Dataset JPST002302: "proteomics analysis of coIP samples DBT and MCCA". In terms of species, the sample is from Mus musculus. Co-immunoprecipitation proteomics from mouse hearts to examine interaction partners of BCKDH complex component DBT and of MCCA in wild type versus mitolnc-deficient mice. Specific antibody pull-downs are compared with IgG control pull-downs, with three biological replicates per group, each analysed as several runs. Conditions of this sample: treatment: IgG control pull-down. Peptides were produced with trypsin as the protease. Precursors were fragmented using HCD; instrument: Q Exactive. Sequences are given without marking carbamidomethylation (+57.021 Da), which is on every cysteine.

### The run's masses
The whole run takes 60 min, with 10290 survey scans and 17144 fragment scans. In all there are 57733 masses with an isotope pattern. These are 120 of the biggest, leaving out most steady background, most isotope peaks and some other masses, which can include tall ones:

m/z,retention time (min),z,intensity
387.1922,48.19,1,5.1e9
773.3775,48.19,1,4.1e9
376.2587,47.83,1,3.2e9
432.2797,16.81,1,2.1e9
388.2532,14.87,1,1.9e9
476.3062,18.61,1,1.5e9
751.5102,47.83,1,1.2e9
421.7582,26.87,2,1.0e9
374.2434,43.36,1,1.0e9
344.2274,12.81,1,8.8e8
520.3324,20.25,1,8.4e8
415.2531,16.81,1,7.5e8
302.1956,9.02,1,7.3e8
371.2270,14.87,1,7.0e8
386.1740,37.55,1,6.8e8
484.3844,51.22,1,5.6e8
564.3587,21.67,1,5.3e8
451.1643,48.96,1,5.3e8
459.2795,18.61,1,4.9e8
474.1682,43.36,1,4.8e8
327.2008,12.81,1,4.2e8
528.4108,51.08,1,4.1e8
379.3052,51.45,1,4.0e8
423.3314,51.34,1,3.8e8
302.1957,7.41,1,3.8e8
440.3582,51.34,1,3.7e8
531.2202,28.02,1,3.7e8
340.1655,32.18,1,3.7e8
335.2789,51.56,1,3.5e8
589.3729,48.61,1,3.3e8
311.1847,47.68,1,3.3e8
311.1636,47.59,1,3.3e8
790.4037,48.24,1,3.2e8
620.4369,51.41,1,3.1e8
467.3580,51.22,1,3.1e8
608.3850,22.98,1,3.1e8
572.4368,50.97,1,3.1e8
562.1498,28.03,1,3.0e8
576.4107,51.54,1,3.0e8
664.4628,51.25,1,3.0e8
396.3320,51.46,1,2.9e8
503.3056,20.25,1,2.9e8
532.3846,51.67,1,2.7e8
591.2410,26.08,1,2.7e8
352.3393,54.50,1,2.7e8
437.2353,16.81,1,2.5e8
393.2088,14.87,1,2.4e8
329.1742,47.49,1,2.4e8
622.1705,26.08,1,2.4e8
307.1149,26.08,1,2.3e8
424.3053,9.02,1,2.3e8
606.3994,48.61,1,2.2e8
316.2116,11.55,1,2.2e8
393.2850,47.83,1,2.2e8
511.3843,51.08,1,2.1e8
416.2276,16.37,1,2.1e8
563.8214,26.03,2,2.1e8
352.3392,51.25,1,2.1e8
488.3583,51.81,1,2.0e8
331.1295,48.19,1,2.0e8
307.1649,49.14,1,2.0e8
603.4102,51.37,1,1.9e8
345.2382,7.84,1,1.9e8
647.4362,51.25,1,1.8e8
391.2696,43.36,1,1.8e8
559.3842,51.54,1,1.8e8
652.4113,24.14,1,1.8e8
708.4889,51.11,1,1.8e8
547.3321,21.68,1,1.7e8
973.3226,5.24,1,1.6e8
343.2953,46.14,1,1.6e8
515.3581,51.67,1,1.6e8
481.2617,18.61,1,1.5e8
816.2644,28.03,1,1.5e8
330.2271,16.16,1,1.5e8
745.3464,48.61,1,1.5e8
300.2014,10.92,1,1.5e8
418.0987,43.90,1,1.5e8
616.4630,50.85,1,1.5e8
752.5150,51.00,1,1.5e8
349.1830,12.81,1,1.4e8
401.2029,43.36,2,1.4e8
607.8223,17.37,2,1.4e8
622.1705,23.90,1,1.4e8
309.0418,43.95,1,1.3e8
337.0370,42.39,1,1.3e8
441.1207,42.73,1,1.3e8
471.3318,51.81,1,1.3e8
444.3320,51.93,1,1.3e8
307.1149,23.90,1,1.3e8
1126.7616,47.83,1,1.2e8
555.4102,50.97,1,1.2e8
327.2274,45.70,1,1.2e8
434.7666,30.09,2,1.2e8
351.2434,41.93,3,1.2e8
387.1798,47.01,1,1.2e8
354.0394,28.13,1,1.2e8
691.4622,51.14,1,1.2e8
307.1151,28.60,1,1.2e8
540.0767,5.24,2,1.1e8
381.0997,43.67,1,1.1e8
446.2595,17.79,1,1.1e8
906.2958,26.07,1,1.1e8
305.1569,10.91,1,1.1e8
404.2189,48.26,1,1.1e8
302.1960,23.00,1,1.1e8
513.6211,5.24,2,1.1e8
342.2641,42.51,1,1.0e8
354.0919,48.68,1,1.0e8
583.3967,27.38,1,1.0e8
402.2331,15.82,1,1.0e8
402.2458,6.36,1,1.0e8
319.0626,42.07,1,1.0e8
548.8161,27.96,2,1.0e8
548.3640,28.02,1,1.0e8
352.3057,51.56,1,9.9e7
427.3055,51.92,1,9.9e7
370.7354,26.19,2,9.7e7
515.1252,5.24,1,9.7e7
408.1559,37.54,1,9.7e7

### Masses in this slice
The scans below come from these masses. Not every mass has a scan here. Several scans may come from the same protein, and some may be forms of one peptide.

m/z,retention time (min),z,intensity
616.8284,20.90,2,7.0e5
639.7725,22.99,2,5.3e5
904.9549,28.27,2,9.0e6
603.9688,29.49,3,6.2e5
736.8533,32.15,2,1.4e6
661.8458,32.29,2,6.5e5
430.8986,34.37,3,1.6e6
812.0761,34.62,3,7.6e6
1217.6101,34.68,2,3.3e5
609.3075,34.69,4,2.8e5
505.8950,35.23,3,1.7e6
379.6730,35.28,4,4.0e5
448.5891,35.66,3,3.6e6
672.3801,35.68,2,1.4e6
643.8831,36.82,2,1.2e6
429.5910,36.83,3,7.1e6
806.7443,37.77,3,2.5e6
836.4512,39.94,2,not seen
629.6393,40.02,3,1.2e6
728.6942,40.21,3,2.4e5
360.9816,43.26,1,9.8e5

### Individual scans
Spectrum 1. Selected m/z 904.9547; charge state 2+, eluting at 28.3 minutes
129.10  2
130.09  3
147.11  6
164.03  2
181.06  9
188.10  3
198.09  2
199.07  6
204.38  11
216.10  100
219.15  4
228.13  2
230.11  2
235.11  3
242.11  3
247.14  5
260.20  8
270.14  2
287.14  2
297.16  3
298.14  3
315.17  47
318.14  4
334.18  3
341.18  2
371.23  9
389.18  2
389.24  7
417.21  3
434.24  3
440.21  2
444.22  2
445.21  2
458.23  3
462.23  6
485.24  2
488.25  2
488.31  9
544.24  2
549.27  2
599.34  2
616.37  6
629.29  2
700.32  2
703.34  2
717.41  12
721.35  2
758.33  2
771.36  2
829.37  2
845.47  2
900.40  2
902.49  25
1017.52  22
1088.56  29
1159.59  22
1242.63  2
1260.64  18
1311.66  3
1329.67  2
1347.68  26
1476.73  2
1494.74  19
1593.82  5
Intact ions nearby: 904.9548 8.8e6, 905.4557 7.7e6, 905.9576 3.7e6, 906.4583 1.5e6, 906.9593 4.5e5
Peaks accounted for:
216.10  b2
315.17  b3
1088.56  y10
1347.68  y13
902.49  y8
1017.52  y9
1159.59  y11
1494.74  y14
1260.64  y12
717.41  y6
488.31  y4
371.23  y3-H2O
260.20  y2
389.24  y3
616.37  y5
199.07  b2-NH3
462.23  b4
147.11  y1
1593.82  y15
247.14  internal-VF
219.15  internal-VF-CO
298.14  b3-NH3
130.09  y1-NH3
434.24  a4
235.11  internal-FS
458.23  internal-TQVE
188.10  a2
334.18  internal-VFS
297.16  b3-H2O
1329.67  y13-H2O
287.14  internal-GQT
230.11  internal-QT
1242.63  y12-H2O
599.34  y5-NH3
129.10  y1-H2O
845.47  y7
721.35  b7
444.22  b4-H2O
445.21  b4-NH3
1476.73  y14-H2O
703.34  b7-H2O
198.09  b2-H2O
549.27  b5
228.13  internal-QV
Peptide call: SQVFSTAADGQTQVEIK
Match confidence: very high
Protein: Stress-70 protein, mitochondrial (Hspa9, P38647)

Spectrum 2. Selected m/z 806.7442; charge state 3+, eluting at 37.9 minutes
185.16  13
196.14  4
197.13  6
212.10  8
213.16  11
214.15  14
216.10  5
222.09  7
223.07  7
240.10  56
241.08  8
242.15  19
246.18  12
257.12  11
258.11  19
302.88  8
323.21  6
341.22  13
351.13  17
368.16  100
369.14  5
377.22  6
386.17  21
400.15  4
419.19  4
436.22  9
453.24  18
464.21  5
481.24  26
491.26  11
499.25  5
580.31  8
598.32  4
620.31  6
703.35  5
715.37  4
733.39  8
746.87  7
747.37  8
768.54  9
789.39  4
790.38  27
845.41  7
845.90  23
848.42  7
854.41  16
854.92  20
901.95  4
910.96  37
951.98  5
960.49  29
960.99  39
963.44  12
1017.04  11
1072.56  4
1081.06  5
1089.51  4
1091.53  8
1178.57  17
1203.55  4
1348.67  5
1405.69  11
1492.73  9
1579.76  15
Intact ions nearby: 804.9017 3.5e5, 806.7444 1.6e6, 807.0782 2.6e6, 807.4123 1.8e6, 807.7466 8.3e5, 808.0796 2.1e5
Peaks accounted for:
368.16  b3-H2O
240.10  b2-H2O
960.99  y18++ isotope
910.96  y17++
960.49  y18++
790.38  y15++
481.24  b4-H2O
845.90  y16-NH3++
386.17  b3
854.92  y16++ isotope
242.15  internal-QI
258.11  b2
1178.57  y10
854.41  y16++
1579.76  y15
214.15  internal-QI-CO
185.16  internal-IV-CO
341.22  internal-QIV
963.44  y8
246.18  y2
1017.04  y19++
213.16  internal-IV
1405.69  y13
257.12  internal-QQ
491.26  y4
1492.73  y14
241.08  b2-NH3
733.39  y6
747.37  y14++ isotope
580.31  b5-H2O
1091.53  y9
746.87  y14++
848.42  y7
845.41  y16-H2O++
620.31  y5
377.22  y3
499.25  b4
1348.67  y12
703.35  y13++
1081.06  y20++
951.98  y18-NH3++
216.10  internal-QS
369.14  b3-NH3
901.95  y17-H2O++
598.32  b5
1072.56  y20-NH3++
715.37  y6-H2O
Peptide call: EQQIVIQSSGGLSKDDIENMVK
Match confidence: very high
Protein: Stress-70 protein, mitochondrial (Hspa9, P38647)

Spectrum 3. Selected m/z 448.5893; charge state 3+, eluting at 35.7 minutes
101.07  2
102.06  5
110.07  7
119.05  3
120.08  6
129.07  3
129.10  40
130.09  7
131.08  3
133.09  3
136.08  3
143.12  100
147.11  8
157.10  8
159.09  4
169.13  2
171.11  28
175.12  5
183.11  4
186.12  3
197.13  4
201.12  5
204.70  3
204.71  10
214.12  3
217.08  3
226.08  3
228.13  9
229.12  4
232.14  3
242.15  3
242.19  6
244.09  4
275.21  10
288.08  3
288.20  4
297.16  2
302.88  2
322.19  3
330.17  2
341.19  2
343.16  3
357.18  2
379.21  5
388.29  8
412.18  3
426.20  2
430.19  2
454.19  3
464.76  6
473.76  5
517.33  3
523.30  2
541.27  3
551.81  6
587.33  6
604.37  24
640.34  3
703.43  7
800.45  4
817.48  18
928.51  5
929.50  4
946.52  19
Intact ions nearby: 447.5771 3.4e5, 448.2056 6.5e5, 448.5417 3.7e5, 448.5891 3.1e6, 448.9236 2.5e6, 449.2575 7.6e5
Peaks accounted for:
143.12  a2
129.10  y1-H2O
171.11  b2
604.37  y5
946.52  y8
817.48  y7
275.21  y2
228.13  internal-AGV
147.11  y1
157.10  internal-GV
388.29  y3
130.09  y1-NH3
703.43  y6
587.33  y11++
464.76  y8-H2O++
242.19  internal-LK
551.81  y10++
928.51  y8-H2O
102.06  imm. E
473.76  y8++
201.12  internal-VE-CO
929.50  y8-NH3
229.12  internal-VE
244.09  internal-EN
800.45  y7-NH3
226.08  internal-EN-H2O
129.07  internal-AG
217.08  internal-SE
242.15  b3
343.16  internal-VEN
517.33  y4
186.12  internal-NV-CO
214.12  internal-NV
523.30  y9++
357.18  internal-AGVE
430.19  internal-ENVS
101.07  internal-AG-CO
330.17  internal-SEL
Peptide call: GLAGVENVSELKK
Match confidence: very high
Protein: Glycogen phosphorylase, muscle form (Pygm, Q9WUB3)

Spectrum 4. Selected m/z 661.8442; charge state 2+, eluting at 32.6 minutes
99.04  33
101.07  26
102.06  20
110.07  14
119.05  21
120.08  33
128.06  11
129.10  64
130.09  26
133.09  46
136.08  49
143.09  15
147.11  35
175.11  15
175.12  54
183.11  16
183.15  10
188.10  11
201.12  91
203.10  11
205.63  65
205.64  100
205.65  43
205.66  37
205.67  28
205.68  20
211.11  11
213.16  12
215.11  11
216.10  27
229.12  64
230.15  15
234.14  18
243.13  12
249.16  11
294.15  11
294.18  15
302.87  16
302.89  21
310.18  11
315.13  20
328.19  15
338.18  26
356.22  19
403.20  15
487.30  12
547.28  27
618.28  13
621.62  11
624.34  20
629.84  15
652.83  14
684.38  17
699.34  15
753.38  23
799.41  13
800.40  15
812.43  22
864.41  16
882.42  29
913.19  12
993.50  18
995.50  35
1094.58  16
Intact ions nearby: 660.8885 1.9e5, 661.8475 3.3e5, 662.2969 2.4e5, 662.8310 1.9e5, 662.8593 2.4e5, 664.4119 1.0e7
Peaks accounted for:
201.12  a2
229.12  b2
129.10  y1-H2O
995.50  y9
147.11  y1
120.08  imm. F
882.42  y8
130.09  y1-NH3
753.38  y7
102.06  a1
624.34  y6
864.41  y8-H2O
1094.58  y10
294.18  y2
328.19  b3
211.11  b2-H2O
310.18  b3-H2O
Peptide call: EVVLEEGTTAFK
Match confidence: very high
Protein: Platelet glycoprotein 4 (Cd36, Q08857)

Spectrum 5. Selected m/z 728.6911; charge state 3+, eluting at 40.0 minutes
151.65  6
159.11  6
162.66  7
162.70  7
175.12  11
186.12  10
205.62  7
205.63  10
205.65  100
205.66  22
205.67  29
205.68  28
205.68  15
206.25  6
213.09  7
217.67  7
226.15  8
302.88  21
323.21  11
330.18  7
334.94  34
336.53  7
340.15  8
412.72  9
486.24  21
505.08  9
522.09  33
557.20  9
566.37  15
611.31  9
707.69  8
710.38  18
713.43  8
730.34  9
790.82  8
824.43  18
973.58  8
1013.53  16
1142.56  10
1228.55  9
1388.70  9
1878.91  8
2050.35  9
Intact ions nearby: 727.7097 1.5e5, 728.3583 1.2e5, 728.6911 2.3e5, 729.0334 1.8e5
Peaks accounted for:
486.24  b8++
824.43  b7
710.38  b6
1013.53  y9
1142.56  y10
412.72  b7++
730.34  y6
1228.55  b11
611.31  b5
Peptide call: [+26.0157]-ERVEAVNM[+15.9949]AEGIIHDTETK
Match confidence: very low
Protein: Stress-70 protein, mitochondrial (Hspa9, P38647), if the peptide is right

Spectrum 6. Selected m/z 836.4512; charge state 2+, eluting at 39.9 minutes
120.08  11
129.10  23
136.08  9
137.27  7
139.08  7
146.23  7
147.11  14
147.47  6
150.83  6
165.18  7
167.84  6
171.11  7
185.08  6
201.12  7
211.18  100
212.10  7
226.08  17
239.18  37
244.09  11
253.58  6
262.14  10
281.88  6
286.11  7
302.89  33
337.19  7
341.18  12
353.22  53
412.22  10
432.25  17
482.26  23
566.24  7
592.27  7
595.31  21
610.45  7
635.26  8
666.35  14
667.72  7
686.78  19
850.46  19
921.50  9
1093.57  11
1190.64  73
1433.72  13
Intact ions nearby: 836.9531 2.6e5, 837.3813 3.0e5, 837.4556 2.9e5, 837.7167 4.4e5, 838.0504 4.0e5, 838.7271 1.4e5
Peaks accounted for:
211.18  a2
1190.64  y12
353.22  b3
239.18  b2
129.10  y1-H2O
482.26  b4
595.31  y5
850.46  y8
226.08  internal-NE-H2O
432.25  y4
666.35  y6
147.11  y1
1433.72  y14
341.18  internal-PTAA
244.09  internal-NE
412.22  internal-PTAAA
262.14  y2
136.08  imm. Y
921.50  y9
171.11  internal-GL
Peptide call: [+26.0157]-VINEPTAAALAYGLDK
Match confidence: high
Protein: Stress-70 protein, mitochondrial (Hspa9, P38647)

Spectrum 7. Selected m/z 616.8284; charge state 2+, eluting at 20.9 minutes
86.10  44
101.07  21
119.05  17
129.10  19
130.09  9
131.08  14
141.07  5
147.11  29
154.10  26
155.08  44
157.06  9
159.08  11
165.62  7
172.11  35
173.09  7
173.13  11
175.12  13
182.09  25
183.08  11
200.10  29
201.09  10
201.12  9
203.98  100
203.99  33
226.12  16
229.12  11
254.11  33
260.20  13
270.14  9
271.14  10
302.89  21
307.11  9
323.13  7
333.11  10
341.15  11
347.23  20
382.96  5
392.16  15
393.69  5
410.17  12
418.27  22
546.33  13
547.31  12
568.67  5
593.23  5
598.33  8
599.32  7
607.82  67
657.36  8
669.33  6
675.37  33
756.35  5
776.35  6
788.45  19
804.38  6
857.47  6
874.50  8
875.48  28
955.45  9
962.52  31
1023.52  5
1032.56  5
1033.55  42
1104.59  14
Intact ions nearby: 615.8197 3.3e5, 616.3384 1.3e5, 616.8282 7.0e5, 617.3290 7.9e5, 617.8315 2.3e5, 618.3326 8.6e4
Peaks accounted for:
607.82  p-H2O++
86.10  imm. L/I
1033.55  y10
172.11  a2
254.11  b3-NH3
675.37  y6
962.52  y9
200.10  b2
147.11  y1
875.48  y8
182.09  b2-H2O
418.27  y4
101.07  a1
347.23  y3
129.10  y1-H2O
788.45  y7
1104.59  y11
131.08  internal-AS-CO
260.20  y2
546.33  y5
183.08  b2-NH3
341.15  b4-NH3
173.13  internal-SL-CO
159.08  internal-AS
271.14  b3
955.45  b10-H2O
130.09  y1-NH3
201.12  internal-SL
657.36  y6-H2O
857.47  y8-H2O
141.07  internal-AS-H2O
Peptide call: QAASSLQ[+0.9840]QASLK
Match confidence: moderate
Next best: QAASSLQQ[+0.9840]ASLK [very low]
Localization is not certain.
Protein: Stress-70 protein, mitochondrial (Hspa9, P38647)

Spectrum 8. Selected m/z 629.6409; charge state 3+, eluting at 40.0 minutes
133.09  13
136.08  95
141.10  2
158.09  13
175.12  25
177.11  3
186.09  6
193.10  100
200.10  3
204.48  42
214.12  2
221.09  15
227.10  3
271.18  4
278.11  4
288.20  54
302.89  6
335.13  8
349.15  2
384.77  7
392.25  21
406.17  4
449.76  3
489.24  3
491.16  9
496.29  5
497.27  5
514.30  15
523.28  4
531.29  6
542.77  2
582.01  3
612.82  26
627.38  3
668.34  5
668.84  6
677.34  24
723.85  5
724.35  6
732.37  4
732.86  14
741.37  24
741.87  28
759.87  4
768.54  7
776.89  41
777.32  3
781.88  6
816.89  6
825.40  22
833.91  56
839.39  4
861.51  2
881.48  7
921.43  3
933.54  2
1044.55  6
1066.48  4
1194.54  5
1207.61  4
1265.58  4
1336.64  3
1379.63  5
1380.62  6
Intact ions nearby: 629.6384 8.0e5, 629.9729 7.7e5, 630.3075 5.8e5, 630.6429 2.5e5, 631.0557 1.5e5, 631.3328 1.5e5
Peaks accounted for:
193.10  a2
136.08  imm. Y
833.91  y13++
288.20  y2
776.89  y12++
741.87  y11++ isotope
612.82  y9++
175.12  y1
677.34  y10++
741.37  y11++
825.40  y13-NH3++
392.25  y6++
514.30  y4
221.09  b2
732.86  y11-NH3++
158.09  y1-NH3
335.13  b3
881.48  y7-NH3
1044.55  y8-NH3
186.09  internal-NA
531.29  y8++
668.84  y10-H2O++ isotope
668.34  y10-H2O++
497.27  y4-NH3
496.29  y4-H2O
732.37  y11-H2O++
1207.61  y9-NH3
406.17  b4
271.18  y2-NH3
278.11  internal-YN
227.10  internal-PE
1336.64  y10-NH3
200.10  internal-AQ
449.76  y7++
627.38  y5
349.15  internal-YNA
Peptide call: GYNAQEYYDRIPELR
Match confidence: very high
Protein: Glycogen phosphorylase, muscle form (Pygm, Q9WUB3)

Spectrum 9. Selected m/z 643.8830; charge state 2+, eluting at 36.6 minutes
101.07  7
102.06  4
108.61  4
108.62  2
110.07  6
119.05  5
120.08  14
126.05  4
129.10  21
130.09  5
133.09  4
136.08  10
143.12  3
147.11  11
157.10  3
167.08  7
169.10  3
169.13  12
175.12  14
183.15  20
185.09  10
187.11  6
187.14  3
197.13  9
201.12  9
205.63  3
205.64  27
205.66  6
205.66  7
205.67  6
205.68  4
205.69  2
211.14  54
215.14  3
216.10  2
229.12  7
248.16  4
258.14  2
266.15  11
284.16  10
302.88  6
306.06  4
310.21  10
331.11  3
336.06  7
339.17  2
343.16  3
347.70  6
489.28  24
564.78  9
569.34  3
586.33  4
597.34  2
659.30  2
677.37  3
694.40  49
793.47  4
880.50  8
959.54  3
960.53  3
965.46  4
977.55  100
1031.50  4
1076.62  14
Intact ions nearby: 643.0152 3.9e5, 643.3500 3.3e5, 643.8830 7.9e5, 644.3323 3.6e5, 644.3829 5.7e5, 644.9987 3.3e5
Peaks accounted for:
977.55  y9
211.14  b2
694.40  y6
489.28  y9++
183.15  a2
1076.62  y10
175.12  y1
169.13  internal-PV-CO
266.15  internal-VPS-H2O
185.09  internal-PS
284.16  internal-VPS
310.21  b3
197.13  internal-PV
880.50  y8
167.08  internal-PS-H2O
187.11  internal-SV
347.70  y6++
110.07  imm. H
793.47  y7
960.53  y9-NH3
157.10  internal-PS-CO
959.54  y9-H2O
215.14  internal-TI
677.37  y6-NH3
187.14  internal-TI-CO
169.10  internal-PA
597.34  y5
Peptide call: LPVPSVPATIHR
Match confidence: very high
Protein: Carnitine O-palmitoyltransferase 1, muscle isoform (Cpt1b, Q924X2)

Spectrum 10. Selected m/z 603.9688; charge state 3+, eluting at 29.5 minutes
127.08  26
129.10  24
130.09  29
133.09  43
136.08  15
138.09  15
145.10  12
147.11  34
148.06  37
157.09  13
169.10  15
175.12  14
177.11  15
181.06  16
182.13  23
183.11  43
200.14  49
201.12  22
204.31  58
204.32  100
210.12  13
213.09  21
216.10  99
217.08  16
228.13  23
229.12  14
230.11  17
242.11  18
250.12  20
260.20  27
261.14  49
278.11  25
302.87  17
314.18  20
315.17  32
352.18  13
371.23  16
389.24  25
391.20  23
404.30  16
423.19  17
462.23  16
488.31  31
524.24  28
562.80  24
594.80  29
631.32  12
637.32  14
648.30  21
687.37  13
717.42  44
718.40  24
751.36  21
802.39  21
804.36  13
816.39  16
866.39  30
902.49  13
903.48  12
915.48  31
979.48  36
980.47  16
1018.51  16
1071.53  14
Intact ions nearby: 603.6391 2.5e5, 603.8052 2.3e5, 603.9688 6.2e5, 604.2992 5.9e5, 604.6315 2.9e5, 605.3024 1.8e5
Relative to scan 1, this peptide measures about 0.99 Da heavier. Shared peaks include scan 1's b2, b3, b4, y1, y2, y3, y4 and y6. Shifted by that mass: scan 1's y8 to 903.48, y9 to 1018.51.
Peaks accounted for:
216.10  b2
717.42  y6
147.11  y1
315.17  b3
488.31  y4
130.09  y1-NH3
260.20  y2
389.24  y3
129.10  y1-H2O
1018.51  y9
371.23  y3-H2O
462.23  b4
1071.53  y10-H2O
903.48  y8
631.32  y12++
Peptide call: SQVFSTAADGQ[+0.9840]TQVEIK
Match confidence: moderate
Next best: SQVFSTAADGQTQ[+0.9840]VEIK [very low]
Localization is not certain.
Protein: Stress-70 protein, mitochondrial (Hspa9, P38647)

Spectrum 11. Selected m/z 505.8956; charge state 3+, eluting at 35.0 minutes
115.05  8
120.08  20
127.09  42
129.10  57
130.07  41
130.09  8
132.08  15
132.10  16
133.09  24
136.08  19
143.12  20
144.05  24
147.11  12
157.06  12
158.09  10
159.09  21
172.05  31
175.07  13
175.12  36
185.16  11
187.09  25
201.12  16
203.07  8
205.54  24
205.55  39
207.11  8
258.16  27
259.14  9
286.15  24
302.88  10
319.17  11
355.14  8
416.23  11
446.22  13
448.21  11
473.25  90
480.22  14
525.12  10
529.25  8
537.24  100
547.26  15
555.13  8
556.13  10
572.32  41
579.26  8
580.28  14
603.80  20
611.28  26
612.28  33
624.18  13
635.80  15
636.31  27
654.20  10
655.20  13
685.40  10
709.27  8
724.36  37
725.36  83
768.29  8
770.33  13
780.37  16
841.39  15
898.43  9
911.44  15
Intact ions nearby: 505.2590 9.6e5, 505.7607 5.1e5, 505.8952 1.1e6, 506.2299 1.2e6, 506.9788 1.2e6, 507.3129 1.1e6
Peaks accounted for:
537.24  y5
473.25  y5-CH4SO
572.32  y6-CH4SO
175.12  y1
636.31  y6
258.16  y2-H2O
480.22  y4
175.07  a2
416.23  y4-CH4SO
158.09  y1-NH3
654.20  b6
685.40  y7-CH4SO
259.14  y2-NH3
203.07  b2
555.13  b5
Peptide call: SDIGEVILVGGM[+15.9949]TR plus an iron(III) ion in place of three protons (+52.911 Da), site not determined
Match confidence: high
Protein: Stress-70 protein, mitochondrial (Hspa9, P38647)

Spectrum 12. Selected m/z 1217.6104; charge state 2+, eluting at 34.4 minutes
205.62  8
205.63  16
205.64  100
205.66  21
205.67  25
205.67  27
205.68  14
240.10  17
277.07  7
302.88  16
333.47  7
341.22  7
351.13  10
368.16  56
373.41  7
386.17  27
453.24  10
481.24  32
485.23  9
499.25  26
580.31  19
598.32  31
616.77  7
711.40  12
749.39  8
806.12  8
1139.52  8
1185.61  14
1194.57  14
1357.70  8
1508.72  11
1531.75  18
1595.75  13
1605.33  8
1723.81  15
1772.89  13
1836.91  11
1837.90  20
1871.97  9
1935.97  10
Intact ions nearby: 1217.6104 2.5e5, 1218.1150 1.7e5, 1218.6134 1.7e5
Relative to scan 2, this peptide measures about 16.00 Da heavier. Recurring here: scan 2's b3, b4 and b5. Moved by the same mass: scan 2's y6 to 749.39, y10 to 1194.57, y14 to 1508.72, y15 to 1595.75.
Peaks accounted for:
368.16  b3-H2O
481.24  b4-H2O
598.32  b5
386.17  b3
499.25  b4
580.31  b5-H2O
1531.75  y15-CH4SO
240.10  b2-H2O
1723.81  y16
1194.57  y10
1185.61  p-CH4SO++
1595.75  y15
1772.89  y17-CH4SO
711.40  b6
1508.72  y14
1836.91  y17
1935.97  y18
1871.97  y18-CH4SO
749.39  y6
1357.70  y13-CH4SO
341.22  internal-QIV
Peptide call: EQQIVIQSSGGLSKDDIENM[+15.9949]VK
Match confidence: high
Protein: Stress-70 protein, mitochondrial (Hspa9, P38647)

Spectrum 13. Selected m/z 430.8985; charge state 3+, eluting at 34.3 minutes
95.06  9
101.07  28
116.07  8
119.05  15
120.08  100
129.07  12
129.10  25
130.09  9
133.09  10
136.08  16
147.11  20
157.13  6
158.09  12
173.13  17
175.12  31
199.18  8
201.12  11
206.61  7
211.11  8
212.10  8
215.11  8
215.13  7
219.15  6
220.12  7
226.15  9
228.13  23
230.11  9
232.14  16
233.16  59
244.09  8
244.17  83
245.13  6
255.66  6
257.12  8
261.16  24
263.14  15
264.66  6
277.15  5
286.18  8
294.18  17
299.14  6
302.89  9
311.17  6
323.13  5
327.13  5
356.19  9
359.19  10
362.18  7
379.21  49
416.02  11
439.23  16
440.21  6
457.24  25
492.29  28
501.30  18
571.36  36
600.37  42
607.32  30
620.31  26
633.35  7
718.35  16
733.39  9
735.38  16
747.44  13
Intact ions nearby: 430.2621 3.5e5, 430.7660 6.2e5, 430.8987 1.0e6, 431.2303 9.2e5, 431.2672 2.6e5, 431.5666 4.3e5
Peaks accounted for:
120.08  imm. F
379.21  y3
175.12  y1
607.32  y5
101.07  imm. Q
492.29  y4
457.24  b4
228.13  b2
232.14  y2
439.23  b4-H2O
735.38  y6
718.35  y6-NH3
158.09  y1-NH3
359.19  y6-H2O++
356.19  b3
215.11  y2-NH3
211.11  b2-NH3
362.18  y3-NH3
440.21  b4-NH3
Peptide call: VQQTVQDLFGR
Match confidence: very high
Protein: Stress-70 protein, mitochondrial (Hspa9, P38647)

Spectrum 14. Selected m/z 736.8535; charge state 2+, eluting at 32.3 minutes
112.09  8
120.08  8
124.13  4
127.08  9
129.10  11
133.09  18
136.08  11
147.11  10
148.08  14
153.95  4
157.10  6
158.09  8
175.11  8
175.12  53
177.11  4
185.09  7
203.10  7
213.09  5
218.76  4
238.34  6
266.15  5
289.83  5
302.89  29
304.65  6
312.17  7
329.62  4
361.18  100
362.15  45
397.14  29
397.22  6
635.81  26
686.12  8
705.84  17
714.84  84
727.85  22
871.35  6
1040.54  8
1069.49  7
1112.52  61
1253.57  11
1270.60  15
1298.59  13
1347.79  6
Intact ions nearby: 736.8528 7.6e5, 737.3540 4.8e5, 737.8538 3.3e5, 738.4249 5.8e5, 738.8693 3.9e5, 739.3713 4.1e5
Peaks accounted for: no ion series assigned
Peptide call: unknown

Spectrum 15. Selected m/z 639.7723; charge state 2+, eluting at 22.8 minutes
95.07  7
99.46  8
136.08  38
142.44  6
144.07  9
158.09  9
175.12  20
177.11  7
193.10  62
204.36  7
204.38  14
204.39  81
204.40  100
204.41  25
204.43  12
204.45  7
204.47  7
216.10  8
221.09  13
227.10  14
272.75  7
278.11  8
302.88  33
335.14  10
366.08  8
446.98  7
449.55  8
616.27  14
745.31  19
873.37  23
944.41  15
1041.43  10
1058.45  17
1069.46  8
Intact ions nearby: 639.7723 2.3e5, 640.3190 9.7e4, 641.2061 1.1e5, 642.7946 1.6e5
Compared with scan 8, the neutral mass is about 608.37 Da lighter. Shared peaks include that scan's b2, b3 and y1.
Peaks accounted for:
193.10  a2
136.08  imm. Y
873.37  y6
175.12  y1
745.31  y5
1058.45  y8
944.41  y7
616.27  y4
221.09  b2
1041.43  y8-NH3
335.14  b3
158.09  y1-NH3
Peptide call: GYNAQEYYDR
Match confidence: very high
Protein: Glycogen phosphorylase, muscle form (Pygm, Q9WUB3)

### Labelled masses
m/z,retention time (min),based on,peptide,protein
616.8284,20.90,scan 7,QAASSLQ[+0.9840]QASLK (site uncertain),Hspa9
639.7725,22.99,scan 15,GYNAQEYYDR,Pygm
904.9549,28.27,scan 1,SQVFSTAADGQTQVEIK,Hspa9
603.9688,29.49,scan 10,SQVFSTAADGQ[+0.9840]TQVEIK (site uncertain),Hspa9
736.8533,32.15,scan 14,unknown,-
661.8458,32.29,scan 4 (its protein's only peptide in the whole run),EVVLEEGTTAFK,Cd36 (rests on one peptide)
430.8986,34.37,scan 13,VQQTVQDLFGR,Hspa9
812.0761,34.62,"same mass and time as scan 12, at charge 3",EQQIVIQSSGGLSKDDIENM[+15.9949]VK,Hspa9
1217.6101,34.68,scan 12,EQQIVIQSSGGLSKDDIENM[+15.9949]VK,Hspa9
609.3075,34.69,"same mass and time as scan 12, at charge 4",EQQIVIQSSGGLSKDDIENM[+15.9949]VK,Hspa9
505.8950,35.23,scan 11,"SDIGEVILVGGM[+15.9949]TR and an iron(III) ion in place of three protons (+52.911 Da), position not fixed by the fragments",Hspa9
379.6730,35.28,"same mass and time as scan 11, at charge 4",SDIGEVILVGGM[+15.9949]TR + an iron(III) ion in place of three protons (+52.911 Da) (site open),Hspa9
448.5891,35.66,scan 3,GLAGVENVSELKK,Pygm
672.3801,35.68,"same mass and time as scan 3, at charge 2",GLAGVENVSELKK,Pygm
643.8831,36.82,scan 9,LPVPSVPATIHR,Cpt1b
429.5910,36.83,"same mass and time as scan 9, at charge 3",LPVPSVPATIHR,Cpt1b
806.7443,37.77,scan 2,EQQIVIQSSGGLSKDDIENMVK,Hspa9
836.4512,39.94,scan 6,[+26.0157]-VINEPTAAALAYGLDK,Hspa9
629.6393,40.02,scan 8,GYNAQEYYDRIPELR,Pygm
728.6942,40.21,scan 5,[+26.0157]-ERVEAVNM[+15.9949]AEGIIHDTETK (only a guess),"Hspa9, if the peptide is right"
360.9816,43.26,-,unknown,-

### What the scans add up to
- Scans 1, 2, 6, 7, 10, 11, 12 and 13: 6 peptides of Stress-70 protein, mitochondrial (Hspa9, P38647). These scans cover residues 219-234, 378-391, 395-405, 469-485, 542-563 and 635-646 of its 679 residues. Scan 5 may belong here too.
- Scans 3, 8 and 15: 3 peptides of Glycogen phosphorylase, muscle form (Pygm, Q9WUB3). These scans cover residues 18-30 and 726-740 of its 842 residues.